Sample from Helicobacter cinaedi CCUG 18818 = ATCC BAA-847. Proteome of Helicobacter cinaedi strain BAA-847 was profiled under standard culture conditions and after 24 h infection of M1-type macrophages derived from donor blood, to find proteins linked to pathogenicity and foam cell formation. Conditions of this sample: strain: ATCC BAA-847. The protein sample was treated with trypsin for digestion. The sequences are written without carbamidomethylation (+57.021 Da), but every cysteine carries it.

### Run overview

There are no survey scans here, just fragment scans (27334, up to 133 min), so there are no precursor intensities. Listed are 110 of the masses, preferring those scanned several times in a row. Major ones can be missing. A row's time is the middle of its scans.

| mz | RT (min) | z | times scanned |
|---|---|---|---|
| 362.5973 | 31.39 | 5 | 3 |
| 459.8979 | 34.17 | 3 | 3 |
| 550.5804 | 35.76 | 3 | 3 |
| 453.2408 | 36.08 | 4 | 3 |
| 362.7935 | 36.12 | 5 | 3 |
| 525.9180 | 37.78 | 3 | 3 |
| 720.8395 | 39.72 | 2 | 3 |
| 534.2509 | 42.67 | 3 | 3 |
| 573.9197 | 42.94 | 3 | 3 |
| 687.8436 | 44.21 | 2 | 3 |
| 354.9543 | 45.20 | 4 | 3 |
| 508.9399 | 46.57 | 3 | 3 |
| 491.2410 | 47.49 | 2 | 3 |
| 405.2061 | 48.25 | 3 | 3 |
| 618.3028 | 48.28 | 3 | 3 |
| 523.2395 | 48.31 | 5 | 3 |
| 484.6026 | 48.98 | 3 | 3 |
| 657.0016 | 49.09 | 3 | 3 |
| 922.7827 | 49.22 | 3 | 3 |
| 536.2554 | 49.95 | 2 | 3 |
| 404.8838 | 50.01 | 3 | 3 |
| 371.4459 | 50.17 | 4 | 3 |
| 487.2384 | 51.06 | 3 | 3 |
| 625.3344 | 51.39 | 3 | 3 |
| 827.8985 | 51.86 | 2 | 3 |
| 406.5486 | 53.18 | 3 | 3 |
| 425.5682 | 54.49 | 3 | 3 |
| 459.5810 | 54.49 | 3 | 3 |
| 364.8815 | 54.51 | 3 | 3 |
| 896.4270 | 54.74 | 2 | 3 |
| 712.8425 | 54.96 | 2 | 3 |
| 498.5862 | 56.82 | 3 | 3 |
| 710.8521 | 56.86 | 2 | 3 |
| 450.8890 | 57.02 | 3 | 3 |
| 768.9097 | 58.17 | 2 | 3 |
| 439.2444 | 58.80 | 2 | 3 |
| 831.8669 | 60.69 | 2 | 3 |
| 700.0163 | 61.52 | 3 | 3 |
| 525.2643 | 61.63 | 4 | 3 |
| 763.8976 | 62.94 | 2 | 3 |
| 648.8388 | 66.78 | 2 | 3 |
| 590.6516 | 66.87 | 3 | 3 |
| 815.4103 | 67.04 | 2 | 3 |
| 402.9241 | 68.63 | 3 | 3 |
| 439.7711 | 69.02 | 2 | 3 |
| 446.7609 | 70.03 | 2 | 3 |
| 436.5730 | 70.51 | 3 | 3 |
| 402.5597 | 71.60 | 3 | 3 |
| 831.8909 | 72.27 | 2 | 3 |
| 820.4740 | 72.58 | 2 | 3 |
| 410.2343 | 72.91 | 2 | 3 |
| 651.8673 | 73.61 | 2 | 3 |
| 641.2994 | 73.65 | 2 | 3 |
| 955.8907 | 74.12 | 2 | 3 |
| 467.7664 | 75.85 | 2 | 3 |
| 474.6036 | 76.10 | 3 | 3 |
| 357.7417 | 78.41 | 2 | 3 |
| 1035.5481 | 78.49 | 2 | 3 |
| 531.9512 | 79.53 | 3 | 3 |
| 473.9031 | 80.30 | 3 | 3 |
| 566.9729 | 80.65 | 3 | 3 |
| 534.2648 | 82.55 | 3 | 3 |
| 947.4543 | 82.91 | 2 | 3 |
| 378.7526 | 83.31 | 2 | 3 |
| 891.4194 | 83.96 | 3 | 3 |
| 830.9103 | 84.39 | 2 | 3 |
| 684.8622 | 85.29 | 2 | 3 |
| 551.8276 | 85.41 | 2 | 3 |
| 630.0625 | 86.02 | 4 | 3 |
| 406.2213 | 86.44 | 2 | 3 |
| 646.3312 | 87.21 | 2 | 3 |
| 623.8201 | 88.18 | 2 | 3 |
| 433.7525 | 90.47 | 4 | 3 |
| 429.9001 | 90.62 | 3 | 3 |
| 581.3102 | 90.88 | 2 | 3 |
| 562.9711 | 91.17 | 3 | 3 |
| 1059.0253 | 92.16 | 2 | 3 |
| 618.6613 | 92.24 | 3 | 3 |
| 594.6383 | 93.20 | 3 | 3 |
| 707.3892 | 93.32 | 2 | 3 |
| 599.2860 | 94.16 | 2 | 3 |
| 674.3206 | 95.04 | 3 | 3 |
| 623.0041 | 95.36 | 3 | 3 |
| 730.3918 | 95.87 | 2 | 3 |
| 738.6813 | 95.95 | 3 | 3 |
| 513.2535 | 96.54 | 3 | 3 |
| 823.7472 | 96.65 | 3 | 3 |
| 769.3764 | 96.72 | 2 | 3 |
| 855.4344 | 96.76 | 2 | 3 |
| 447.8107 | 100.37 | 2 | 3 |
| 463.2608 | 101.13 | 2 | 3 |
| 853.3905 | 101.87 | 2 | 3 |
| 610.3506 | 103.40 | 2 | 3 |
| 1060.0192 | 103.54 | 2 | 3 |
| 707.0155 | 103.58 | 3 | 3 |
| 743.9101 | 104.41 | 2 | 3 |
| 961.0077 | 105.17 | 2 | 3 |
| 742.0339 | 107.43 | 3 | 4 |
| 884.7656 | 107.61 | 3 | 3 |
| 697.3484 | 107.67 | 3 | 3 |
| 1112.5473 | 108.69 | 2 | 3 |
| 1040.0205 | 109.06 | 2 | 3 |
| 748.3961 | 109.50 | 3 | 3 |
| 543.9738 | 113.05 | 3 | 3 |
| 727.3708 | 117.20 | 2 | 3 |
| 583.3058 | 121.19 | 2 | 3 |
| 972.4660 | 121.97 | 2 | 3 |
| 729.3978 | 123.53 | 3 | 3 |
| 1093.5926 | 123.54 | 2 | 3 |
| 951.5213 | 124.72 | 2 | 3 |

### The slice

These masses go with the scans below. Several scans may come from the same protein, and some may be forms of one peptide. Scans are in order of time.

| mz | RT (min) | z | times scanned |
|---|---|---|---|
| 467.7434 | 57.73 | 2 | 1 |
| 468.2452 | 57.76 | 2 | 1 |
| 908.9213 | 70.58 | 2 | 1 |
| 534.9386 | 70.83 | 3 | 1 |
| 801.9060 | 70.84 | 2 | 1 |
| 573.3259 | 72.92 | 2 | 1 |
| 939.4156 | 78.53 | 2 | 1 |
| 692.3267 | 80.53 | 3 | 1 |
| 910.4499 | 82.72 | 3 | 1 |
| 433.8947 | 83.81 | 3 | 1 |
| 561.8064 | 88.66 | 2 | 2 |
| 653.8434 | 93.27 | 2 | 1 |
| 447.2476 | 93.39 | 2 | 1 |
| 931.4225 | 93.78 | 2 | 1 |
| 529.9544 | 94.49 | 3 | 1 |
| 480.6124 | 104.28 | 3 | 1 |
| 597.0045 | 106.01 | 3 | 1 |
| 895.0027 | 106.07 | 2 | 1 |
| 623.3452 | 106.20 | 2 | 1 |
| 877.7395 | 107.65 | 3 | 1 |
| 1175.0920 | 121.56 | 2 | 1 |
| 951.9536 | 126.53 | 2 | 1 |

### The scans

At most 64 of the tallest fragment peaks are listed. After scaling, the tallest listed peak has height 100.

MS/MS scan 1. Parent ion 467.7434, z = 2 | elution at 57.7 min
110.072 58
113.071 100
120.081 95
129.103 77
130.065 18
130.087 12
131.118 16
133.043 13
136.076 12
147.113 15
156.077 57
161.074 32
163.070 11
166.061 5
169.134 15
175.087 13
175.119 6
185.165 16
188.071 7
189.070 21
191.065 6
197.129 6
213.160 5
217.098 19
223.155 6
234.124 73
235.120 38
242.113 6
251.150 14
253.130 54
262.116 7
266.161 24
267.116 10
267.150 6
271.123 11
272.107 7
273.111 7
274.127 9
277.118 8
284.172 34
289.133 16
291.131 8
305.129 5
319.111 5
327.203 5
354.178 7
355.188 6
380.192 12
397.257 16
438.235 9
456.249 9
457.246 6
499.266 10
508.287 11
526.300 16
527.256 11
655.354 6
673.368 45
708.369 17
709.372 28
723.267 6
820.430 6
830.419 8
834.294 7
Possible sequences:
1. NFFEIHK [confident, 99%]
Source protein: Phospho-2-dehydro-3-deoxyheptonate aldolase (aroF, A0AAI8QHH7)
Interpreted peaks:
110.072 58 H immonium
113.071 100 ?
120.081 95 F immonium
129.103 77 y1-H2O
130.065 18 ?
130.087 12 y1-NH3
131.118 16 ?
133.043 13 ?
136.076 12 ?
147.113 15 y1
156.077 57 ?
161.074 32 ?
163.070 11 ?
166.061 5 ?
169.134 15 ?
175.087 13 ?
175.119 6 ?
185.165 16 ?
188.071 7 ?
189.070 21 ?
191.065 6 ?
197.129 6 ?
213.160 5 ?
217.098 19 ?
223.155 6 ?
234.124 73 a2
235.120 38 ?
242.113 6 ?
251.150 14 ?
253.130 54 ?
262.116 7 b2
266.161 24 y2-H2O
267.116 10 ?
267.150 6 ?
271.123 11 ?
272.107 7 ?
273.111 7 ?
274.127 9 ?
277.118 8 ?
284.172 34 y2
289.133 16 ?
291.131 8 ?
305.129 5 ?
319.111 5 ?
327.203 5 ?
354.178 7 ?
355.188 6 ?
380.192 12 int. EIH
397.257 16 y3
438.235 9 ?
456.249 9 ?
457.246 6 ?
499.266 10 ?
508.287 11 y4-H2O
526.300 16 y4
527.256 11 ?
655.354 6 y5-H2O
673.368 45 y5
708.369 17 ?
709.372 28 ?
723.267 6 ?
820.430 6 y6
830.419 8 ?
834.294 7 ?

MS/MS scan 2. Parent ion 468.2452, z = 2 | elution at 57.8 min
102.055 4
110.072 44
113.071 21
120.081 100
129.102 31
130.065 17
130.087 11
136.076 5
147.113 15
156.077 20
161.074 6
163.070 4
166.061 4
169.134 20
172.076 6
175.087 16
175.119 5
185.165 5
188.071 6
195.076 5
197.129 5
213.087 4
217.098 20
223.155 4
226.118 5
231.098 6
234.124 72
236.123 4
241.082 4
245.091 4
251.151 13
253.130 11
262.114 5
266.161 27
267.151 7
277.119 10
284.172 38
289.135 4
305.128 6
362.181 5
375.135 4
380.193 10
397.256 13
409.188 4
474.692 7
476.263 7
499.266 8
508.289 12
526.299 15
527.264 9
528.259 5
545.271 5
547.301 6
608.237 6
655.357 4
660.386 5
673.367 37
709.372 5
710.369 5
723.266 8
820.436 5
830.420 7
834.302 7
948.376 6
Possible sequences:
1. NFFEIHK at M+1 [confident, 99%]
Source protein: Phospho-2-dehydro-3-deoxyheptonate aldolase (aroF, A0AAI8QHH7)
Interpreted peaks:
102.055 4 E immonium
110.072 44 H immonium
113.071 21 ?
120.081 100 F immonium
129.102 31 y1-H2O
130.065 17 ?
130.087 11 y1-NH3
136.076 5 ?
147.113 15 y1
156.077 20 ?
161.074 6 ?
163.070 4 ?
166.061 4 ?
169.134 20 ?
172.076 6 ?
175.087 16 ?
175.119 5 ?
185.165 5 ?
188.071 6 ?
195.076 5 ?
197.129 5 ?
213.087 4 ?
217.098 20 ?
223.155 4 int. IH-CO
226.118 5 ?
231.098 6 ?
234.124 72 a2
236.123 4 ?
241.082 4 ?
245.091 4 b2-NH3
251.151 13 int. IH
253.130 11 ?
262.114 5 ?
266.161 27 y2-H2O
267.151 7 ?
277.119 10 int. FE
284.172 38 y2
289.135 4 ?
305.128 6 ?
362.181 5 int. EIH-H2O
375.135 4 ?
380.193 10 int. EIH
397.256 13 y3
409.188 4 b3
474.692 7 ?
476.263 7 ?
499.266 8 ?
508.289 12 y4-H2O
526.299 15 y4
527.264 9 int. FEIH
528.259 5 ?
545.271 5 ?
547.301 6 ?
608.237 6 ?
655.357 4 y5-H2O
660.386 5 ?
673.367 37 y5
709.372 5 ?
710.369 5 ?
723.266 8 ?
820.436 5 y6
830.420 7 ?
834.302 7 ?
948.376 6 ?

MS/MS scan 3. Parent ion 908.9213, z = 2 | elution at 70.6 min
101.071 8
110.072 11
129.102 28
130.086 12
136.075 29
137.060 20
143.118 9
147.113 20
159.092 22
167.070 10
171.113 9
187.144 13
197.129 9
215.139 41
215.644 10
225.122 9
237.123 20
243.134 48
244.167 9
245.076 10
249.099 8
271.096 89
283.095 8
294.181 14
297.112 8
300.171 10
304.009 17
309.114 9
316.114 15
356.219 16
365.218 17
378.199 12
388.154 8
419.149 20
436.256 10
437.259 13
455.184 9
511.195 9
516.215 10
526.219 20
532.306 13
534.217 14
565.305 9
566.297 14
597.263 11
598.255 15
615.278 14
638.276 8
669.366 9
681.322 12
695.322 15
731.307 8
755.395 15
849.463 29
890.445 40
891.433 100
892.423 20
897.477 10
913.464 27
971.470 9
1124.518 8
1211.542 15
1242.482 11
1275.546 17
Possible sequences:
1. EILWSCDPM(ox)HGNTIK [confident, 99%]
Source protein: Phospho-2-dehydro-3-deoxyheptonate aldolase (aroF, A0AAI8QHH7)
Interpreted peaks:
101.071 8 ?
110.072 11 H immonium
129.102 28 y1-H2O
130.086 12 y1-NH3
136.075 29 ?
137.060 20 ?
143.118 9 ?
147.113 20 y1
159.092 22 W immonium
167.070 10 ?
171.113 9 ?
187.144 13 ?
197.129 9 ?
215.139 41 a2
215.644 10 ?
225.122 9 b2-H2O
237.123 20 ?
243.134 48 b2
244.167 9 ?
245.076 10 ?
249.099 8 ?
271.096 89 ?
283.095 8 ?
294.181 14 ?
297.112 8 ?
300.171 10 ?
304.009 17 ?
309.114 9 ?
316.114 15 ?
356.219 16 b3
365.218 17 ?
378.199 12 ?
388.154 8 ?
419.149 20 ?
436.256 10 ?
437.259 13 ?
455.184 9 ?
511.195 9 ?
516.215 10 ?
526.219 20 ?
532.306 13 y5
534.217 14 ?
565.305 9 ?
566.297 14 ?
597.263 11 ?
598.255 15 ?
615.278 14 ?
638.276 8 y11^2
669.366 9 y6
681.322 12 ?
695.322 15 ?
731.307 8 y12^2
755.395 15 ?
849.463 29 y8-CH4SO
890.445 40 ?
891.433 100 ?
892.423 20 ?
897.477 10 ?
913.464 27 y8
971.470 9 ?
1124.518 8 y10-CH4SO
1211.542 15 y11-CH4SO
1242.482 11 ?
1275.546 17 y11

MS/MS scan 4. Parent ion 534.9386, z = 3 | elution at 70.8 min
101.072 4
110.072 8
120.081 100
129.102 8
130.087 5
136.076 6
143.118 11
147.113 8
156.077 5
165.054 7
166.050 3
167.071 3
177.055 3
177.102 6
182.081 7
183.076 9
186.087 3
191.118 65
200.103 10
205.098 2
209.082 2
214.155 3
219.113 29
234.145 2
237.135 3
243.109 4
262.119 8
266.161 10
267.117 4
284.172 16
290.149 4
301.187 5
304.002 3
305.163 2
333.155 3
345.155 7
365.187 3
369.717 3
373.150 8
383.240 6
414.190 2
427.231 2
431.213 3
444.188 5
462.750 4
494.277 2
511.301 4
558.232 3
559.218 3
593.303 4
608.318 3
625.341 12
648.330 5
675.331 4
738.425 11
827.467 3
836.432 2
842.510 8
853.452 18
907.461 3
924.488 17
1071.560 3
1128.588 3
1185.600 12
Possible sequences:
1. AFAQGGFADLNQVHK [confident, 99%]
Source protein: Phospho-2-dehydro-3-deoxyheptonate aldolase (aroF, A0AAI8QHH7)
Interpreted peaks:
101.072 4 Q immonium
110.072 8 H immonium
120.081 100 F immonium
129.102 8 y1-H2O
130.087 5 y1-NH3
136.076 6 ?
143.118 11 ?
147.113 8 y1
156.077 5 ?
165.054 7 ?
166.050 3 ?
167.071 3 ?
177.055 3 ?
177.102 6 int. GF-CO
182.081 7 ?
183.076 9 ?
186.087 3 int. QG
191.118 65 a2
200.103 10 int. AQ
205.098 2 int. GF
209.082 2 ?
214.155 3 ?
219.113 29 b2
234.145 2 ?
237.135 3 int. VH
243.109 4 int. NQ
262.119 8 int. GGF
266.161 10 y2-H2O
267.117 4 ?
284.172 16 y2
290.149 4 b3
301.187 5 ?
304.002 3 ?
305.163 2 ?
333.155 3 int. GGFA
345.155 7 ?
365.187 3 ?
369.717 3 y6^2
373.150 8 ?
383.240 6 y3
414.190 2 ?
427.231 2 y7^2
431.213 3 ?
444.188 5 ?
462.750 4 y8^2
494.277 2 y4-NH3
511.301 4 y4
558.232 3 ?
559.218 3 ?
593.303 4 y11^2
608.318 3 y5-NH3
625.341 12 y5
648.330 5 y12-H2O^2
675.331 4 ?
738.425 11 y6
827.467 3 ?
836.432 2 y7-NH3
842.510 8 ?
853.452 18 y7
907.461 3 y8-NH3
924.488 17 y8
1071.560 3 y9
1128.588 3 y10
1185.600 12 y11

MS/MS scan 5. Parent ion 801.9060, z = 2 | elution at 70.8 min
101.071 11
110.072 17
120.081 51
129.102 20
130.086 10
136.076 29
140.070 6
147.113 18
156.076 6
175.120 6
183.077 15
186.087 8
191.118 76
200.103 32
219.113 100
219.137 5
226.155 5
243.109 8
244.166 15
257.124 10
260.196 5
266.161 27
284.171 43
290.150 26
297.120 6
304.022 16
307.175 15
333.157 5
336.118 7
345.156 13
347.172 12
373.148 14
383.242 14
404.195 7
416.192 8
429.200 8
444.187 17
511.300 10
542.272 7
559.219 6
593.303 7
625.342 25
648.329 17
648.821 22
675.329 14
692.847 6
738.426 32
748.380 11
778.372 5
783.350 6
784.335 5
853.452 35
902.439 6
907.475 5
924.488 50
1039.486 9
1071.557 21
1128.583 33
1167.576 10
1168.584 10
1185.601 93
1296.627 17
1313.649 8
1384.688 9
The same neutral mass as scan 4, in a different charge state and at about the same time. The peaks in common include that scan's y5, y6, y7, y8, y9, y10, y11 and y11^2.
Possible sequences:
1. AFAQGGFADLNQVHK [confident, 99%]
Source protein: Phospho-2-dehydro-3-deoxyheptonate aldolase (aroF, A0AAI8QHH7)
Interpreted peaks:
101.071 11 Q immonium
110.072 17 H immonium
120.081 51 F immonium
129.102 20 y1-H2O
130.086 10 y1-NH3
136.076 29 ?
140.070 6 ?
147.113 18 y1
156.076 6 ?
175.120 6 ?
183.077 15 ?
186.087 8 int. QG
191.118 76 a2
200.103 32 int. AQ
219.113 100 b2
219.137 5 ?
226.155 5 ?
243.109 8 int. NQ
244.166 15 ?
257.124 10 int. AQG
260.196 5 ?
266.161 27 y2-H2O
284.171 43 y2
290.150 26 b3
297.120 6 ?
304.022 16 ?
307.175 15 ?
333.157 5 int. GGFA
336.118 7 ?
345.156 13 ?
347.172 12 int. FAQ
373.148 14 ?
383.242 14 y3
404.195 7 int. FAQG
416.192 8 ?
429.200 8 ?
444.187 17 ?
511.300 10 y4
542.272 7 ?
559.219 6 ?
593.303 7 y11^2
625.342 25 y5
648.329 17 y12-H2O^2
648.821 22 y12-NH3^2
675.329 14 ?
692.847 6 y13^2
738.426 32 y6
748.380 11 ?
778.372 5 ?
783.350 6 ?
784.335 5 ?
853.452 35 y7
902.439 6 ?
907.475 5 ?
924.488 50 y8
1039.486 9 ?
1071.557 21 y9
1128.583 33 y10
1167.576 10 ?
1168.584 10 y11-NH3
1185.601 93 y11
1296.627 17 y12-NH3
1313.649 8 y12
1384.688 9 y13

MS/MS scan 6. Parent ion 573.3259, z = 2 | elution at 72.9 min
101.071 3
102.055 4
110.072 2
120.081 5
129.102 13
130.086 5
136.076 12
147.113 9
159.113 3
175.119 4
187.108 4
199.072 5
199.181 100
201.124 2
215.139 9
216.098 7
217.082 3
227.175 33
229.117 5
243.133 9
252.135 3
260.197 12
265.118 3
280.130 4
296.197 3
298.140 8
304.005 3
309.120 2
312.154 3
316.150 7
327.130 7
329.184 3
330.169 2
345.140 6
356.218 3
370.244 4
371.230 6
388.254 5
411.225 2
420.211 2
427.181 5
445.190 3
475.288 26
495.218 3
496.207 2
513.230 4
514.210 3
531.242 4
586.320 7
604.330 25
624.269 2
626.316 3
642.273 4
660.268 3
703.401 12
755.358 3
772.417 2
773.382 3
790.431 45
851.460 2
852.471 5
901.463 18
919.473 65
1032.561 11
Possible sequences:
1. LLESVESQLK [confident, 99%]
Source protein: Phospho-2-dehydro-3-deoxyheptonate aldolase (aroF, A0AAI8QHH7)
Interpreted peaks:
101.071 3 Q immonium
102.055 4 E immonium
110.072 2 ?
120.081 5 ?
129.102 13 y1-H2O
130.086 5 y1-NH3
136.076 12 ?
147.113 9 y1
159.113 3 int. SV-CO
175.119 4 ?
187.108 4 int. SV
199.072 5 int. ES-H2O
199.181 100 a2
201.124 2 int. VE-CO
215.139 9 int. LE-CO
216.098 7 int. SQ
217.082 3 int. ES
227.175 33 b2
229.117 5 int. VE
243.133 9 int. LE
252.135 3 ?
260.197 12 y2
265.118 3 ?
280.130 4 ?
296.197 3 ?
298.140 8 int. ESV-H2O
304.005 3 ?
309.120 2 ?
312.154 3 ?
316.150 7 int. ESV
327.130 7 int. ESQ-H2O
329.184 3 int. SQL
330.169 2 ?
345.140 6 int. ESQ
356.218 3 b3
370.244 4 y3-H2O
371.230 6 y3-NH3
388.254 5 y3
411.225 2 ?
420.211 2 ?
427.181 5 ?
445.190 3 int. ESVE
475.288 26 y4
495.218 3 ?
496.207 2 ?
513.230 4 ?
514.210 3 ?
531.242 4 ?
586.320 7 y5-H2O
604.330 25 y5
624.269 2 ?
626.316 3 ?
642.273 4 ?
660.268 3 ?
703.401 12 y6
755.358 3 ?
772.417 2 y7-H2O
773.382 3 ?
790.431 45 y7
851.460 2 ?
852.471 5 ?
901.463 18 y8-H2O
919.473 65 y8
1032.561 11 y9

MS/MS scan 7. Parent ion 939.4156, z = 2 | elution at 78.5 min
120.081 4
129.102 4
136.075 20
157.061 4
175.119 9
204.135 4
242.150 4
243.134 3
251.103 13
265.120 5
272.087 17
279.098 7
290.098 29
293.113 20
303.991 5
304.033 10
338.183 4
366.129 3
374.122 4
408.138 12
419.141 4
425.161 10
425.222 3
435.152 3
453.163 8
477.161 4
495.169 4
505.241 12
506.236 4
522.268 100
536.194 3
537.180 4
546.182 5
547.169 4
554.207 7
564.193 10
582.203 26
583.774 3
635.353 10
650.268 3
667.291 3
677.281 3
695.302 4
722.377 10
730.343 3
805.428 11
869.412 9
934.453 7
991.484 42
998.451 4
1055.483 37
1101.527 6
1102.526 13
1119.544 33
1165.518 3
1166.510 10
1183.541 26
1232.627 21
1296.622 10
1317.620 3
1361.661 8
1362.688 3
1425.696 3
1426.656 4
Possible sequences:
1. SSDYEIQGEM(ox)SLPSYR [confident, 99%]
Source protein: Phospho-2-dehydro-3-deoxyheptonate aldolase (aroF, A0AAI8QHH7)
Interpreted peaks:
120.081 4 ?
129.102 4 ?
136.075 20 Y immonium
157.061 4 b2-H2O
175.119 9 y1
204.135 4 ?
242.150 4 int. IQ
243.134 3 int. EI
251.103 13 int. SY
265.120 5 int. YE-CO
272.087 17 b3-H2O
279.098 7 int. DY
290.098 29 b3
293.113 20 int. YE
303.991 5 ?
304.033 10 ?
338.183 4 y2
366.129 3 int. SDY
374.122 4 ?
408.138 12 int. DYE
419.141 4 ?
425.161 10 ?
425.222 3 ?
435.152 3 b4-H2O
453.163 8 b4
477.161 4 ?
495.169 4 int. SDYE
505.241 12 y4-NH3
506.236 4 ?
522.268 100 y4
536.194 3 ?
537.180 4 ?
546.182 5 ?
547.169 4 ?
554.207 7 a5
564.193 10 b5-H2O
582.203 26 b5
583.774 3 ?
635.353 10 y5
650.268 3 ?
667.291 3 ?
677.281 3 b6-H2O
695.302 4 ?
722.377 10 y6
730.343 3 ?
805.428 11 ?
869.412 9 y7
934.453 7 ?
991.484 42 y9-CH4SO
998.451 4 y8
1055.483 37 y9
1101.527 6 ?
1102.526 13 ?
1119.544 33 y10-CH4SO
1165.518 3 y10-H2O
1166.510 10 y10-NH3
1183.541 26 y10
1232.627 21 y11-CH4SO
1296.622 10 y11
1317.620 3 ?
1361.661 8 ?
1362.688 3 ?
1425.696 3 ?
1426.656 4 ?

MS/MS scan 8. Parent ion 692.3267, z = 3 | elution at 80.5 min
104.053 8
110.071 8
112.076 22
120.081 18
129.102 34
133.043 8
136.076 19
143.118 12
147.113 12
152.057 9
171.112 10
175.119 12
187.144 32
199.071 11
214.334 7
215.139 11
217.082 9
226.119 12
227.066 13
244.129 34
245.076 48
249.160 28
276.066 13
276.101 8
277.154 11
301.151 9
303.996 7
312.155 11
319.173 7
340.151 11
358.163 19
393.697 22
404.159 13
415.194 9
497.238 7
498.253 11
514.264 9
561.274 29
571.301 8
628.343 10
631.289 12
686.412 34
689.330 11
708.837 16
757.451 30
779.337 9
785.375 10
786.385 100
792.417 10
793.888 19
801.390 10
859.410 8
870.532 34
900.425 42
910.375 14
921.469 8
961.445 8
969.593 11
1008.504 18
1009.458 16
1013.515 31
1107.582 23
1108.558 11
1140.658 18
Possible sequences:
1. EDIMGICDKLNPQNQSGR [confident, 99%]
Source protein: Phospho-2-dehydro-3-deoxyheptonate aldolase (aroF, A0AAI8QHH7)
Interpreted peaks:
104.053 8 M immonium
110.071 8 ?
112.076 22 ?
120.081 18 ?
129.102 34 ?
133.043 8 C(cam) immonium
136.076 19 ?
143.118 12 ?
147.113 12 ?
152.057 9 ?
171.112 10 ?
175.119 12 y1
187.144 32 ?
199.071 11 ?
214.334 7 ?
215.139 11 ?
217.082 9 a2
226.119 12 ?
227.066 13 b2-H2O
244.129 34 ?
245.076 48 b2
249.160 28 ?
276.066 13 ?
276.101 8 ?
277.154 11 ?
301.151 9 ?
303.996 7 ?
312.155 11 ?
319.173 7 y3
340.151 11 b3-H2O
358.163 19 b3
393.697 22 y7^2
404.159 13 int. CDK
415.194 9 ?
497.238 7 ?
498.253 11 y9-H2O^2
514.264 9 ?
561.274 29 y5
571.301 8 ?
628.343 10 ?
631.289 12 ?
686.412 34 ?
689.330 11 y6
708.837 16 y12^2
757.451 30 ?
779.337 9 ?
785.375 10 y14-NH3^2
786.385 100 y7
792.417 10 ?
793.888 19 y14^2
801.390 10 ?
859.410 8 y15^2
870.532 34 ?
900.425 42 y8
910.375 14 ?
921.469 8 ?
961.445 8 ?
969.593 11 ?
1008.504 18 ?
1009.458 16 ?
1013.515 31 y9
1107.582 23 ?
1108.558 11 ?
1140.658 18 ?

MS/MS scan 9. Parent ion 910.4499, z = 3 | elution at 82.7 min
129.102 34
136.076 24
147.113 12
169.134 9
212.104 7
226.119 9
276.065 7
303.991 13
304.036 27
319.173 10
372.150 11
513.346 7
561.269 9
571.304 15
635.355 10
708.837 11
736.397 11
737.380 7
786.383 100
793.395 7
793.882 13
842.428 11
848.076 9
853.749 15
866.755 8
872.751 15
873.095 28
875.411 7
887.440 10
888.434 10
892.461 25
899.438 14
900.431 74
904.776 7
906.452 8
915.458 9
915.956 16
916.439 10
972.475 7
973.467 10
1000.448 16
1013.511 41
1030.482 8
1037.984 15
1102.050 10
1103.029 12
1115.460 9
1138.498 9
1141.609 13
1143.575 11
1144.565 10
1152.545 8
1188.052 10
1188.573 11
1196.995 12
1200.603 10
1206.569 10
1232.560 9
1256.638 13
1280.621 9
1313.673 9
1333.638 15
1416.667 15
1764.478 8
Against scan 8, the neutral mass is about 654.37 Da heavier. Recurring here: scan 8's y3, y5, y7, y8, y9, y12^2 and y14^2. Moved by the same mass: scan 8's b2 to 899.438 (b9 here).
Possible sequences:
1. IGPSATKEDIMGICDKLNPQNQSGR [confident, 99%]
Source protein: Phospho-2-dehydro-3-deoxyheptonate aldolase (aroF, A0AAI8QHH7)
Interpreted peaks:
129.102 34 ?
136.076 24 ?
147.113 12 ?
169.134 9 ?
212.104 7 int. NP
226.119 9 int. PQ
276.065 7 int. CD
303.991 13 ?
304.036 27 ?
319.173 10 y3
372.150 11 ?
513.346 7 ?
561.269 9 y5
571.304 15 y10^2
635.355 10 ?
708.837 11 y12^2
736.397 11 ?
737.380 7 ?
786.383 100 y7
793.395 7 ?
793.882 13 y14^2
842.428 11 ?
848.076 9 ?
853.749 15 y23^3
866.755 8 ?
872.751 15 y24^3
873.095 28 ?
875.411 7 ?
887.440 10 ?
888.434 10 ?
892.461 25 ?
899.438 14 b9
900.431 74 y8
904.776 7 precursor-NH3^3
906.452 8 b17-H2O^2
915.458 9 b17^2
915.956 16 y16^2
916.439 10 ?
972.475 7 b18^2
973.467 10 y17^2
1000.448 16 ?
1013.511 41 y9
1030.482 8 ?
1037.984 15 y18^2
1102.050 10 y19^2
1103.029 12 ?
1115.460 9 ?
1138.498 9 ?
1141.609 13 y10
1143.575 11 b11
1144.565 10 ?
1152.545 8 y20^2
1188.052 10 y21^2
1188.573 11 ?
1196.995 12 ?
1200.603 10 b12
1206.569 10 ?
1232.560 9 ?
1256.638 13 y11
1280.621 9 ?
1313.673 9 b13
1333.638 15 ?
1416.667 15 y12
1764.478 8 ?

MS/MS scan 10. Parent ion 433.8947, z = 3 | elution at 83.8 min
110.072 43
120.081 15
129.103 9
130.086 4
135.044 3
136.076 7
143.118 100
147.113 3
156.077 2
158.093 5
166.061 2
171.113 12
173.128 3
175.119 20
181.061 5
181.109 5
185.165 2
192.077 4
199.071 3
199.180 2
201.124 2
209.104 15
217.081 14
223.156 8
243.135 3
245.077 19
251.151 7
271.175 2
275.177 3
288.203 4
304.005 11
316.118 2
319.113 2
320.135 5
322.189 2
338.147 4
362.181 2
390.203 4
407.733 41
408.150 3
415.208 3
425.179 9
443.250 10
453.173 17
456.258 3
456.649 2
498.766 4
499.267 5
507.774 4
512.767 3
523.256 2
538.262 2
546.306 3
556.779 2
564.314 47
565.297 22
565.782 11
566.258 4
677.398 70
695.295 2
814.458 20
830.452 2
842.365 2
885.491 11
Possible sequences:
1. GLDEAHIEFLR [confident, 99%]
Source protein: Phospho-2-dehydro-3-deoxyheptonate aldolase (aroF, A0AAI8QHH7)
Interpreted peaks:
110.072 43 H immonium
120.081 15 F immonium
129.103 9 ?
130.086 4 ?
135.044 3 ?
136.076 7 ?
143.118 100 a2
147.113 3 ?
156.077 2 ?
158.093 5 y1-NH3
166.061 2 ?
171.113 12 b2
173.128 3 ?
175.119 20 y1
181.061 5 ?
181.109 5 int. AH-CO
185.165 2 ?
192.077 4 ?
199.071 3 ?
199.180 2 ?
201.124 2 ?
209.104 15 int. AH
217.081 14 int. DE-CO
223.156 8 int. HI-CO
243.135 3 int. IE
245.077 19 int. DE
251.151 7 int. HI
271.175 2 y2-NH3
275.177 3 ?
288.203 4 y2
304.005 11 ?
316.118 2 ?
319.113 2 ?
320.135 5 int. EAH-H2O
322.189 2 int. AHI
338.147 4 int. EAH
362.181 2 ?
390.203 4 int. IEF
407.733 41 y6^2
408.150 3 ?
415.208 3 ?
425.179 9 ?
443.250 10 y7^2
453.173 17 int. DEAH
456.258 3 ?
456.649 2 ?
498.766 4 y8-H2O^2
499.267 5 y8-H2O^2 M+1
507.774 4 y8^2
512.767 3 ?
523.256 2 ?
538.262 2 ?
546.306 3 y4-H2O
556.779 2 ?
564.314 47 y4
565.297 22 ?
565.782 11 ?
566.258 4 ?
677.398 70 y5
695.295 2 ?
814.458 20 y6
830.452 2 ?
842.365 2 ?
885.491 11 y7

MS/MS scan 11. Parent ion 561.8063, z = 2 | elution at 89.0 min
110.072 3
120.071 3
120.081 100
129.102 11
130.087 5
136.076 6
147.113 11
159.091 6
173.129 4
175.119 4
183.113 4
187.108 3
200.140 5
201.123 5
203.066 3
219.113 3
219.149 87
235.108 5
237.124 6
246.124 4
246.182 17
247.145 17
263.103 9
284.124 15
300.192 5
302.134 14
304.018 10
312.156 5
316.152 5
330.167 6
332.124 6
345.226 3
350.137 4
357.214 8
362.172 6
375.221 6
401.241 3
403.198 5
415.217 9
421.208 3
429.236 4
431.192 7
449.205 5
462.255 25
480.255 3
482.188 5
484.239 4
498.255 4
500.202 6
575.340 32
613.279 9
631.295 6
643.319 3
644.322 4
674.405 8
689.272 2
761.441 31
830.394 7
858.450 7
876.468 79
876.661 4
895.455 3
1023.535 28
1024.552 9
Possible sequences:
1. VFDSVLSEVK [confident, 99%]
Source protein: Phospho-2-dehydro-3-deoxyheptonate aldolase (aroF, A0AAI8QHH7)
Interpreted peaks:
110.072 3 ?
120.071 3 ?
120.081 100 F immonium
129.102 11 y1-H2O
130.087 5 y1-NH3
136.076 6 ?
147.113 11 y1
159.091 6 ?
173.129 4 int. LS-CO
175.119 4 ?
183.113 4 int. LS-H2O
187.108 3 int. SV
200.140 5 ?
201.123 5 int. LS
203.066 3 int. DS
219.113 3 ?
219.149 87 a2
235.108 5 int. FD-CO
237.124 6 ?
246.124 4 ?
246.182 17 y2
247.145 17 b2
263.103 9 int. FD
284.124 15 int. DSV-H2O
300.192 5 int. SVL
302.134 14 int. DSV
304.018 10 ?
312.156 5 int. LSE-H2O
316.152 5 int. SEV
330.167 6 int. LSE
332.124 6 int. FDS-H2O
345.226 3 ?
350.137 4 int. FDS
357.214 8 y3-H2O
362.172 6 b3
375.221 6 y3
401.241 3 ?
403.198 5 ?
415.217 9 int. DSVL
421.208 3 a4
429.236 4 int. VLSE
431.192 7 b4-H2O
449.205 5 b4
462.255 25 y4
480.255 3 ?
482.188 5 ?
484.239 4 ?
498.255 4 ?
500.202 6 ?
575.340 32 y5
613.279 9 ?
631.295 6 ?
643.319 3 ?
644.322 4 ?
674.405 8 y6
689.272 2 ?
761.441 31 y7
830.394 7 ?
858.450 7 y8-H2O
876.468 79 y8
876.661 4 ?
895.455 3 ?
1023.535 28 y9
1024.552 9 ?

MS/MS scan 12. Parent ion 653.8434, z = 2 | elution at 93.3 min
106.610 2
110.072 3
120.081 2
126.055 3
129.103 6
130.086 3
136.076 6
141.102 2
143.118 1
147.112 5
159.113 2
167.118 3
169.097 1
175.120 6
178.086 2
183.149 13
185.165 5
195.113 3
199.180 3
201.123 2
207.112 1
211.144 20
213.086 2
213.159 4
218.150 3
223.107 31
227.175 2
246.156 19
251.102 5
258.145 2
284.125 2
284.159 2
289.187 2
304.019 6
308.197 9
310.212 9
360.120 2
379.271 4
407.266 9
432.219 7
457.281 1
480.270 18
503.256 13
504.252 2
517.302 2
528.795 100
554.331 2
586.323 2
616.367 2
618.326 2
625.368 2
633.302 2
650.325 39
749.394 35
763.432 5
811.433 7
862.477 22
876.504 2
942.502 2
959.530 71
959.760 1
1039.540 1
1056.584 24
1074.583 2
Possible sequences:
1. SYPPLVFAGEAR [confident, 99%]
Source protein: Phospho-2-dehydro-3-deoxyheptonate aldolase (aroF, A0AAI8QHH7)
Interpreted peaks:
106.610 2 ?
110.072 3 ?
120.081 2 F immonium
126.055 3 ?
129.103 6 ?
130.086 3 ?
136.076 6 Y immonium
141.102 2 ?
143.118 1 ?
147.112 5 ?
159.113 2 ?
167.118 3 int. PP-CO
169.097 1 ?
175.120 6 y1
178.086 2 ?
183.149 13 int. PL-CO
185.165 5 int. LV-CO
195.113 3 int. PP
199.180 3 ?
201.123 2 ?
207.112 1 ?
211.144 20 int. PL
213.086 2 ?
213.159 4 int. LV
218.150 3 ?
223.107 31 a2
227.175 2 ?
246.156 19 y2
251.102 5 b2
258.145 2 ?
284.125 2 ?
284.159 2 ?
289.187 2 ?
304.019 6 ?
308.197 9 int. PPL
310.212 9 int. PLV
360.120 2 ?
379.271 4 ?
407.266 9 int. PPLV
432.219 7 y4
457.281 1 int. PLVF
480.270 18 y9^2
503.256 13 y5
504.252 2 ?
517.302 2 ?
528.795 100 y10^2
554.331 2 int. PPLVF
586.323 2 ?
616.367 2 ?
618.326 2 ?
625.368 2 int. PPLVFA
633.302 2 y6-NH3
650.325 39 y6
749.394 35 y7
763.432 5 ?
811.433 7 ?
862.477 22 y8
876.504 2 ?
942.502 2 y9-NH3
959.530 71 y9
959.760 1 ?
1039.540 1 ?
1056.584 24 y10
1074.583 2 ?

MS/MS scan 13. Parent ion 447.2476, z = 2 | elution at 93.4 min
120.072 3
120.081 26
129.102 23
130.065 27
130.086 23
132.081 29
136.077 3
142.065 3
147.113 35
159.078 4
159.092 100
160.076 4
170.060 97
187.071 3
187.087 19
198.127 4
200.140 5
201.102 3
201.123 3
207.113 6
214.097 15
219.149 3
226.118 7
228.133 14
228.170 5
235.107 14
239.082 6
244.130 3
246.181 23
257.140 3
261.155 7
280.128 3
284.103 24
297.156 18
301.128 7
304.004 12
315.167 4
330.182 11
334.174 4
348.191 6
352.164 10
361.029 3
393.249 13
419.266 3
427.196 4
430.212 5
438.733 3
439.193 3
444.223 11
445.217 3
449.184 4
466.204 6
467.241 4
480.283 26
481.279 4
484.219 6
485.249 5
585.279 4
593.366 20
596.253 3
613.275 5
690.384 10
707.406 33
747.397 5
Possible sequences:
1. WNLSFVK [confident, 99%]
Source protein: Phospho-2-dehydro-3-deoxyheptonate aldolase (aroF, A0AAI8QHH7)
Interpreted peaks:
120.072 3 ?
120.081 26 F immonium
129.102 23 y1-H2O
130.065 27 ?
130.086 23 y1-NH3
132.081 29 ?
136.077 3 ?
142.065 3 ?
147.113 35 y1
159.078 4 ?
159.092 100 W immonium
160.076 4 ?
170.060 97 ?
187.071 3 ?
187.087 19 ?
198.127 4 ?
200.140 5 int. NL-CO
201.102 3 ?
201.123 3 int. LS
207.113 6 int. SF-CO
214.097 15 ?
219.149 3 ?
226.118 7 ?
228.133 14 int. NL
228.170 5 y2-H2O
235.107 14 int. SF
239.082 6 ?
244.130 3 ?
246.181 23 y2
257.140 3 ?
261.155 7 ?
280.128 3 ?
284.103 24 b2-NH3
297.156 18 int. NLS-H2O
301.128 7 b2
304.004 12 ?
315.167 4 int. NLS
330.182 11 int. LSF-H2O
334.174 4 int. SFV
348.191 6 int. LSF
352.164 10 ?
361.029 3 ?
393.249 13 y3
419.266 3 ?
427.196 4 ?
430.212 5 ?
438.733 3 precursor-NH3^2
439.193 3 ?
444.223 11 ?
445.217 3 ?
449.184 4 ?
466.204 6 ?
467.241 4 ?
480.283 26 y4
481.279 4 ?
484.219 6 b4-NH3
485.249 5 ?
585.279 4 ?
593.366 20 y5
596.253 3 ?
613.275 5 ?
690.384 10 y6-NH3
707.406 33 y6
747.397 5 ?

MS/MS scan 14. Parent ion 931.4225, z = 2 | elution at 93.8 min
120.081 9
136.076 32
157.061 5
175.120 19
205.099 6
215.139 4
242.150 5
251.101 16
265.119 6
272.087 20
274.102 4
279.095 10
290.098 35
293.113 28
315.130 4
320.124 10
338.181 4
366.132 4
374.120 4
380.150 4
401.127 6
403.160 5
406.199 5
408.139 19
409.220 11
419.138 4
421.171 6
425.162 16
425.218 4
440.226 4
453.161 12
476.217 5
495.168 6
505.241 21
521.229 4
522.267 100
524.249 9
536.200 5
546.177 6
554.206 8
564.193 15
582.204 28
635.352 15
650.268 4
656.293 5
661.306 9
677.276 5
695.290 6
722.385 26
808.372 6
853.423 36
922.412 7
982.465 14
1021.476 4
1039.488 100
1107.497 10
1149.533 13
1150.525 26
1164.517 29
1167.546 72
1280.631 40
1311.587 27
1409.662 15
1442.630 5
Compared with scan 7, the neutral mass is about 15.99 Da lighter. Shared peaks include scan 7's b3, b4, b5, y1, y2, y4, y5 and y6. Shifted by that mass: scan 7's y7 to 853.423, y8 to 982.465, y9 to 1039.488, y10 to 1167.546, y11 to 1280.631.
Possible sequences:
1. SSDYEIQGEMSLPSYR [confident, 99%]
Source protein: Phospho-2-dehydro-3-deoxyheptonate aldolase (aroF, A0AAI8QHH7)
Interpreted peaks:
120.081 9 ?
136.076 32 Y immonium
157.061 5 b2-H2O
175.120 19 y1
205.099 6 ?
215.139 4 ?
242.150 5 int. IQ
251.101 16 int. SY
265.119 6 int. YE-CO
272.087 20 b3-H2O
274.102 4 ?
279.095 10 int. DY
290.098 35 b3
293.113 28 int. YE
315.130 4 int. QGE
320.124 10 ?
338.181 4 y2
366.132 4 int. SDY
374.120 4 ?
380.150 4 ?
401.127 6 ?
403.160 5 ?
406.199 5 int. YEI
408.139 19 int. DYE
409.220 11 ?
419.138 4 ?
421.171 6 ?
425.162 16 ?
425.218 4 y3
440.226 4 ?
453.161 12 b4
476.217 5 ?
495.168 6 int. SDYE
505.241 21 y4-NH3
521.229 4 ?
522.267 100 y4
524.249 9 ?
536.200 5 ?
546.177 6 ?
554.206 8 a5
564.193 15 b5-H2O
582.204 28 b5
635.352 15 y5
650.268 4 ?
656.293 5 ?
661.306 9 ?
677.276 5 b6-H2O
695.290 6 b6
722.385 26 y6
808.372 6 ?
853.423 36 y7
922.412 7 precursor-H2O^2
982.465 14 y8
1021.476 4 y9-H2O
1039.488 100 y9
1107.497 10 ?
1149.533 13 y10-H2O
1150.525 26 y10-NH3
1164.517 29 ?
1167.546 72 y10
1280.631 40 y11
1311.587 27 ?
1409.662 15 y12
1442.630 5 ?
Likely interfering peptide: FGDTMFGGQNFHDFSR [z=2] - b2 205.099, b3 320.124, y3 409.220, b4 421.171, y4 524.249, y5 661.306, y6 808.372, y9 1107.497, y10 1164.517, y11 1311.587, y12 1442.630

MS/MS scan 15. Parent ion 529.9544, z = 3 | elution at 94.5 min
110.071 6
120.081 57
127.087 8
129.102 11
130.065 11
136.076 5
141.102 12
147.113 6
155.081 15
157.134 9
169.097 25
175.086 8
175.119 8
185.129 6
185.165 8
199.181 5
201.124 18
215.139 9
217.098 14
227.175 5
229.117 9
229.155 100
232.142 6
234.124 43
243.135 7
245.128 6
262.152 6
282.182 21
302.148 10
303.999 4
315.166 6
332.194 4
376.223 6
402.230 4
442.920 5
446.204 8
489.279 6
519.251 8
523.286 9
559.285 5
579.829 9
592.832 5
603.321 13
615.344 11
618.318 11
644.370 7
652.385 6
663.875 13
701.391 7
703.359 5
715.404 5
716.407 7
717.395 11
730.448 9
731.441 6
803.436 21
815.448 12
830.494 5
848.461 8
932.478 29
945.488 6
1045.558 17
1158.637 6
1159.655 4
Possible sequences:
1. NFPALLESINKEGR [confident, 99%]
Source protein: Phospho-2-dehydro-3-deoxyheptonate aldolase (aroF, A0AAI8QHH7)
Interpreted peaks:
110.071 6 ?
120.081 57 F immonium
127.087 8 ?
129.102 11 ?
130.065 11 ?
136.076 5 ?
141.102 12 ?
147.113 6 ?
155.081 15 ?
157.134 9 ?
169.097 25 ?
175.086 8 ?
175.119 8 y1
185.129 6 ?
185.165 8 ?
199.181 5 ?
201.124 18 ?
215.139 9 ?
217.098 14 ?
227.175 5 ?
229.117 9 ?
229.155 100 ?
232.142 6 y2
234.124 43 a2
243.135 7 ?
245.128 6 ?
262.152 6 ?
282.182 21 int. PAL
302.148 10 ?
303.999 4 ?
315.166 6 int. SIN
332.194 4 ?
376.223 6 ?
402.230 4 ?
442.920 5 y12^3
446.204 8 ?
489.279 6 y4
519.251 8 ?
523.286 9 y9^2
559.285 5 ?
579.829 9 y10^2
592.832 5 ?
603.321 13 y5
615.344 11 y11^2
618.318 11 ?
644.370 7 ?
652.385 6 ?
663.875 13 y12^2
701.391 7 ?
703.359 5 ?
715.404 5 ?
716.407 7 y6
717.395 11 ?
730.448 9 ?
731.441 6 ?
803.436 21 y7
815.448 12 ?
830.494 5 ?
848.461 8 ?
932.478 29 y8
945.488 6 ?
1045.558 17 y9
1158.637 6 y10
1159.655 4 ?

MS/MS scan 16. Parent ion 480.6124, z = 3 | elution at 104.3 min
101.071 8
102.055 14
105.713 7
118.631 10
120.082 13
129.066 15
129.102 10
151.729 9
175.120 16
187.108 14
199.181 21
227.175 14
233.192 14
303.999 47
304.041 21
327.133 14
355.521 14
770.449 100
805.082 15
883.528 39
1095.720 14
Possible sequences: unknown

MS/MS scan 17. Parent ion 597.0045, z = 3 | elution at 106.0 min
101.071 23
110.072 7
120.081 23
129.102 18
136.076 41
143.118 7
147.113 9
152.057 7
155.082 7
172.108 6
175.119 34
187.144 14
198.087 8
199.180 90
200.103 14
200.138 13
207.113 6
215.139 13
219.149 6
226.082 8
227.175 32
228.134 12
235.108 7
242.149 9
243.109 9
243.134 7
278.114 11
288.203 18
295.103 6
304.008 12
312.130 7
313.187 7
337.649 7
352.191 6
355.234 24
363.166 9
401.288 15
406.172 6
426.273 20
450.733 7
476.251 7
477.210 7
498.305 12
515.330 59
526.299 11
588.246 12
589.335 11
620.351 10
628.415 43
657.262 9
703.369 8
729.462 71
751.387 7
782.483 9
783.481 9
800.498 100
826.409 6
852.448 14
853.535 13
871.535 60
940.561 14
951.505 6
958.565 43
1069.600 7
Possible sequences:
1. LIQAYNQSAATLNLLR [confident, 99%]
Source protein: Phospho-2-dehydro-3-deoxyheptonate aldolase (aroF, A0AAI8QHH7)
Interpreted peaks:
101.071 23 Q immonium
110.072 7 ?
120.081 23 ?
129.102 18 ?
136.076 41 Y immonium
143.118 7 ?
147.113 9 ?
152.057 7 ?
155.082 7 ?
172.108 6 int. QA-CO
175.119 34 y1
187.144 14 int. TL-CO
198.087 8 ?
199.180 90 a2
200.103 14 int. QA
200.138 13 int. LN-CO
207.113 6 int. AY-CO
215.139 13 int. TL
219.149 6 ?
226.082 8 ?
227.175 32 b2
228.134 12 int. LN
235.108 7 int. AY
242.149 9 int. IQ
243.109 9 int. NQ
243.134 7 ?
278.114 11 int. YN
288.203 18 y2
295.103 6 ?
304.008 12 ?
312.130 7 ?
313.187 7 int. IQA
337.649 7 ?
352.191 6 ?
355.234 24 b3
363.166 9 int. QAY
401.288 15 y3
406.172 6 int. YNQ
426.273 20 b4
450.733 7 ?
476.251 7 int. IQAY
477.210 7 int. QAYN
498.305 12 y4-NH3
515.330 59 y4
526.299 11 ?
588.246 12 ?
589.335 11 b5
620.351 10 ?
628.415 43 y5
657.262 9 ?
703.369 8 ?
729.462 71 y6
751.387 7 ?
782.483 9 y7-H2O
783.481 9 y7-H2O M+1
800.498 100 y7
826.409 6 ?
852.448 14 ?
853.535 13 ?
871.535 60 y8
940.561 14 y9-H2O
951.505 6 ?
958.565 43 y9
1069.600 7 y10-NH3

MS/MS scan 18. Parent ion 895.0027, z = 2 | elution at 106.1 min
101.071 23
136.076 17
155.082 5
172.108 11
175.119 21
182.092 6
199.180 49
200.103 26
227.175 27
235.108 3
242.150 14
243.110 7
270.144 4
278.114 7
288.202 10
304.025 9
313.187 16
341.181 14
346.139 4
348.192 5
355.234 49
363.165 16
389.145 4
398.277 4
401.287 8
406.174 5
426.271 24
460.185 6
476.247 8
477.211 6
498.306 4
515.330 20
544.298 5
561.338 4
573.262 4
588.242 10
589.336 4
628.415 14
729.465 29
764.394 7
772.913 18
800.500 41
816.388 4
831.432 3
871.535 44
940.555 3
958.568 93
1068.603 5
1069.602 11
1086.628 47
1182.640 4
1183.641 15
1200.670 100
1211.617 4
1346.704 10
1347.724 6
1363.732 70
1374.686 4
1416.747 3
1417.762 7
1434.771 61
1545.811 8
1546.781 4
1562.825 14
Same neutral mass as scan 17, in a different charge state and at about the same time. Recurring here: that scan's y2, y3, y4, y5, y6, y7, y8 and y9.
Possible sequences:
1. LIQAYNQSAATLNLLR [confident, 99%]
Source protein: Phospho-2-dehydro-3-deoxyheptonate aldolase (aroF, A0AAI8QHH7)
Interpreted peaks:
101.071 23 Q immonium
136.076 17 Y immonium
155.082 5 ?
172.108 11 int. QA-CO
175.119 21 y1
182.092 6 ?
199.180 49 a2
200.103 26 int. QA
227.175 27 b2
235.108 3 int. AY
242.150 14 int. IQ
243.110 7 int. NQ
270.144 4 ?
278.114 7 int. YN
288.202 10 y2
304.025 9 ?
313.187 16 int. IQA
341.181 14 ?
346.139 4 ?
348.192 5 ?
355.234 49 b3
363.165 16 int. QAY
389.145 4 ?
398.277 4 a4
401.287 8 y3
406.174 5 int. YNQ
426.271 24 b4
460.185 6 ?
476.247 8 int. IQAY
477.211 6 int. QAYN
498.306 4 y4-NH3
515.330 20 y4
544.298 5 ?
561.338 4 a5
573.262 4 ?
588.242 10 ?
589.336 4 b5
628.415 14 y5
729.465 29 y6
764.394 7 ?
772.913 18 y14-H2O^2
800.500 41 y7
816.388 4 ?
831.432 3 b7
871.535 44 y8
940.555 3 y9-H2O
958.568 93 y9
1068.603 5 ?
1069.602 11 y10-NH3
1086.628 47 y10
1182.640 4 ?
1183.641 15 y11-NH3
1200.670 100 y11
1211.617 4 ?
1346.704 10 y12-NH3
1347.724 6 ?
1363.732 70 y12
1374.686 4 ?
1416.747 3 y13-H2O
1417.762 7 ?
1434.771 61 y13
1545.811 8 y14-NH3
1546.781 4 ?
1562.825 14 y14

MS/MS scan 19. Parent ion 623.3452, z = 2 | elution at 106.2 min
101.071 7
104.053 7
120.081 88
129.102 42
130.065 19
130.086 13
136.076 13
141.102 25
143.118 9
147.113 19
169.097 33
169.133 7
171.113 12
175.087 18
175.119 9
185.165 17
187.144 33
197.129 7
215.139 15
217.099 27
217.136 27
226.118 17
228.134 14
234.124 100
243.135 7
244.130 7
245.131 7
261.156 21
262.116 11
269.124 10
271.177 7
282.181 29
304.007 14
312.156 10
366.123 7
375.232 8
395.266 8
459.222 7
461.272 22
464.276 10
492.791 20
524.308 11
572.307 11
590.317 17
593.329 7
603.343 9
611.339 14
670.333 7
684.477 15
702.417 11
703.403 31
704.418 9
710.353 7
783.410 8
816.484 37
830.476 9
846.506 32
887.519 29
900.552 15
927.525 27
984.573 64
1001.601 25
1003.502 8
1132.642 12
Against scan 15, this peptide measures about 342.17 Da lighter. Moved by the same mass: that scan's y4 to 147.113 (y1 here), y5 to 261.156 (y2 here), y7 to 461.272 (y4 here), y8 to 590.317 (y5 here), y9 to 703.403 (y6 here).
Possible sequences:
1. NFPALLESINK [confident, 99%]
Source protein: Phospho-2-dehydro-3-deoxyheptonate aldolase (aroF, A0AAI8QHH7)
Interpreted peaks:
101.071 7 ?
104.053 7 ?
120.081 88 F immonium
129.102 42 y1-H2O
130.065 19 ?
130.086 13 y1-NH3
136.076 13 ?
141.102 25 int. PA-CO
143.118 9 ?
147.113 19 y1
169.097 33 int. PA
169.133 7 ?
171.113 12 ?
175.087 18 ?
175.119 9 ?
185.165 17 ?
187.144 33 ?
197.129 7 ?
215.139 15 int. LE-CO
217.099 27 ?
217.136 27 ?
226.118 17 ?
228.134 14 int. IN
234.124 100 a2
243.135 7 int. LE
244.130 7 y2-NH3
245.131 7 ?
261.156 21 y2
262.116 11 b2
269.124 10 ?
271.177 7 ?
282.181 29 int. PAL
304.007 14 ?
312.156 10 ?
366.123 7 ?
375.232 8 ?
395.266 8 int. PALL
459.222 7 ?
461.272 22 y4
464.276 10 ?
492.791 20 y9^2
524.308 11 int. PALLE
572.307 11 y5-H2O
590.317 17 y5
593.329 7 ?
603.343 9 ?
611.339 14 int. PALLES
670.333 7 ?
684.477 15 ?
702.417 11 ?
703.403 31 y6
704.418 9 ?
710.353 7 ?
783.410 8 ?
816.484 37 y7
830.476 9 ?
846.506 32 ?
887.519 29 y8
900.552 15 ?
927.525 27 ?
984.573 64 y9
1001.601 25 ?
1003.502 8 ?
1132.642 12 ?

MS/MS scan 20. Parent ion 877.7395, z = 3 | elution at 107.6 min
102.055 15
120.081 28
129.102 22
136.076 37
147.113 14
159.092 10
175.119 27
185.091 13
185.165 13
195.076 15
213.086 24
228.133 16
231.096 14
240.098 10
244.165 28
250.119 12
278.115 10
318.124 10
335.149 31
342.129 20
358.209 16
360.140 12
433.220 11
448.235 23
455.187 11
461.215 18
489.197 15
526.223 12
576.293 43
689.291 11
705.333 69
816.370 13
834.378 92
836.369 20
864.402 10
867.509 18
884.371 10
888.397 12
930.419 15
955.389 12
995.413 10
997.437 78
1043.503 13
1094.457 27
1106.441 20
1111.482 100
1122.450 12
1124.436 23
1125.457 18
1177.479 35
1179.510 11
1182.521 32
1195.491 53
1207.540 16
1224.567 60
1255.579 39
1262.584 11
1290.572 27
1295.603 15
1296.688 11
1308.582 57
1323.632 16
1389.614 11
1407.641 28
Possible sequences:
1. ETEFYTSHEALVLNYEEQLCR [confident, 99%]
Source protein: Phospho-2-dehydro-3-deoxyheptonate aldolase (aroF, A0AAI8QHH7)
Interpreted peaks:
102.055 15 a1
120.081 28 F immonium
129.102 22 ?
136.076 37 Y immonium
147.113 14 ?
159.092 10 ?
175.119 27 y1
185.091 13 ?
185.165 13 ?
195.076 15 ?
213.086 24 b2-H2O
228.133 16 int. LN
231.096 14 b2
240.098 10 ?
244.165 28 ?
250.119 12 int. NY-CO
278.115 10 int. NY
318.124 10 y2-NH3
335.149 31 y2
342.129 20 b3-H2O
358.209 16 ?
360.140 12 b3
433.220 11 ?
448.235 23 y3
455.187 11 int. TSHE
461.215 18 ?
489.197 15 b4-H2O
526.223 12 ?
576.293 43 y4
689.291 11 ?
705.333 69 y5
816.370 13 y6-H2O
834.378 92 y6
836.369 20 ?
864.402 10 ?
867.509 18 ?
884.371 10 ?
888.397 12 ?
930.419 15 ?
955.389 12 ?
995.413 10 b8
997.437 78 y7
1043.503 13 ?
1094.457 27 y8-NH3
1106.441 20 b9-H2O
1111.482 100 y8
1122.450 12 ?
1124.436 23 ?
1125.457 18 ?
1177.479 35 b10-H2O
1179.510 11 ?
1182.521 32 ?
1195.491 53 b10
1207.540 16 y9-NH3
1224.567 60 y9
1255.579 39 ?
1262.584 11 ?
1290.572 27 b11-H2O
1295.603 15 ?
1296.688 11 ?
1308.582 57 b11
1323.632 16 y10
1389.614 11 ?
1407.641 28 b12

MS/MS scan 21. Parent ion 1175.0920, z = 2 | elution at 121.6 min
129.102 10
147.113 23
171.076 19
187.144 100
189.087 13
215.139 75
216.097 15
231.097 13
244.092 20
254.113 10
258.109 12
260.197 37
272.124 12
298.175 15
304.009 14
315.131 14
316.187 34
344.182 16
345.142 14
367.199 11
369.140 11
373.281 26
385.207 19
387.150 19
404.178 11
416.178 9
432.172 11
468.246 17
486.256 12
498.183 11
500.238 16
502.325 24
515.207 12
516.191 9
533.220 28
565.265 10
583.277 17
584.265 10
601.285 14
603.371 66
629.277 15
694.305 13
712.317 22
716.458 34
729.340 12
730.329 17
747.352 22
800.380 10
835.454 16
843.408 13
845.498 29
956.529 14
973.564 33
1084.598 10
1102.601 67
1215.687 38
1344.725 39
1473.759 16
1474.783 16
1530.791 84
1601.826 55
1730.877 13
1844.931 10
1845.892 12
Possible sequences: unknown

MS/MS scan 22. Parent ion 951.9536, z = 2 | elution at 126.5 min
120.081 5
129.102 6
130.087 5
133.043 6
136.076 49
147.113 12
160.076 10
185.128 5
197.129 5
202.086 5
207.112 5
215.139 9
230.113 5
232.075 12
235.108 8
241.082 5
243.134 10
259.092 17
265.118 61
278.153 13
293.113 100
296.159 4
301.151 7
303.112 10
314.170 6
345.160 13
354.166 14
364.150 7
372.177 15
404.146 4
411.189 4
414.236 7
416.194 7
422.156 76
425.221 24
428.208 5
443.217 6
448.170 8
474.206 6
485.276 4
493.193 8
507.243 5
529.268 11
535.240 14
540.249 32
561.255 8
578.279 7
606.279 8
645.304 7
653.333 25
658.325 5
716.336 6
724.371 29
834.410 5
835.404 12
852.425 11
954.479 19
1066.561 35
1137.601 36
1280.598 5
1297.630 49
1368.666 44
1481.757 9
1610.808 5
Possible sequences:
1. YEELACAITQALDFMK [confident, 99%]
Source protein: Phospho-2-dehydro-3-deoxyheptonate aldolase (aroF, A0AAI8QHH7)
Interpreted peaks:
120.081 5 F immonium
129.102 6 y1-H2O
130.087 5 y1-NH3
133.043 6 C(cam) immonium
136.076 49 Y immonium
147.113 12 y1
160.076 10 ?
185.128 5 int. LA
197.129 5 int. IT-H2O
202.086 5 ?
207.112 5 ?
215.139 9 int. IT
230.113 5 int. TQ
232.075 12 int. AC
235.108 8 ?
241.082 5 int. EE-H2O
243.134 10 int. EL
259.092 17 int. EE
265.118 61 a2
278.153 13 y2
293.113 100 b2
296.159 4 int. ELA-H2O
301.151 7 int. TQA
303.112 10 int. ACA
314.170 6 int. ELA
345.160 13 int. LAC
354.166 14 int. EEL-H2O
364.150 7 ?
372.177 15 int. EEL
404.146 4 b3-H2O
411.189 4 ?
414.236 7 int. AITQ
416.194 7 int. LACA
422.156 76 b3
425.221 24 y3
428.208 5 ?
443.217 6 int. EELA
448.170 8 ?
474.206 6 int. ELAC
485.276 4 ?
493.193 8 ?
507.243 5 a4
529.268 11 ?
535.240 14 b4
540.249 32 y4
561.255 8 ?
578.279 7 a5
606.279 8 b5
645.304 7 ?
653.333 25 y5
658.325 5 ?
716.336 6 ?
724.371 29 y6
834.410 5 ?
835.404 12 y7-NH3
852.425 11 y7
954.479 19 ?
1066.561 35 y9
1137.601 36 y10
1280.598 5 y11-NH3
1297.630 49 y11
1368.666 44 y12
1481.757 9 y13
1610.808 5 ?

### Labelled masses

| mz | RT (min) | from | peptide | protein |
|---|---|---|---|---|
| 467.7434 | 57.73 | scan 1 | NFFEIHK | aroF |
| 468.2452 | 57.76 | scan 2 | NFFEIHK at M+1 | aroF |
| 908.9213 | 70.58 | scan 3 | EILWSCDPM(ox)HGNTIK | aroF |
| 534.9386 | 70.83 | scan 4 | AFAQGGFADLNQVHK | aroF |
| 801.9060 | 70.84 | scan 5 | AFAQGGFADLNQVHK | aroF |
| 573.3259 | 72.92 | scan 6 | LLESVESQLK | aroF |
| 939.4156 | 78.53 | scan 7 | SSDYEIQGEM(ox)SLPSYR | aroF |
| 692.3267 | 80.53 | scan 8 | EDIMGICDKLNPQNQSGR | aroF |
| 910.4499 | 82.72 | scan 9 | IGPSATKEDIMGICDKLNPQNQSGR | aroF |
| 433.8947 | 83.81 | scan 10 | GLDEAHIEFLR | aroF |
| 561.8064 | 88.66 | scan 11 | VFDSVLSEVK | aroF |
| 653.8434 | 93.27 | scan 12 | SYPPLVFAGEAR | aroF |
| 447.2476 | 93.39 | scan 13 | WNLSFVK | aroF |
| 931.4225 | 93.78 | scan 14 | SSDYEIQGEMSLPSYR | aroF |
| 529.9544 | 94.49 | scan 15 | NFPALLESINKEGR | aroF |
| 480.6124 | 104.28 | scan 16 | unknown | - |
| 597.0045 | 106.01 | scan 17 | LIQAYNQSAATLNLLR | aroF |
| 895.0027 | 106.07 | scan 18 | LIQAYNQSAATLNLLR | aroF |
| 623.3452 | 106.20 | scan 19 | NFPALLESINK | aroF |
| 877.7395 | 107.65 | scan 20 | ETEFYTSHEALVLNYEEQLCR | aroF |
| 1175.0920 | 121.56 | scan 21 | unknown | - |
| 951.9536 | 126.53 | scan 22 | YEELACAITQALDFMK | aroF |

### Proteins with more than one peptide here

- Scans 1, 2, 3, 4, 5, 6, 7, 8, 9, 10, 11, 12, 13, 14, 15, 17, 18, 19, 20 and 22: 16 peptides of Phospho-2-dehydro-3-deoxyheptonate aldolase (aroF, A0AAI8QHH7). These scans cover residues 24-45, 116-131, 152-189, 197-212, 226-246, 270-280, 290-314, 329-357 and 366-382 of its 446 residues.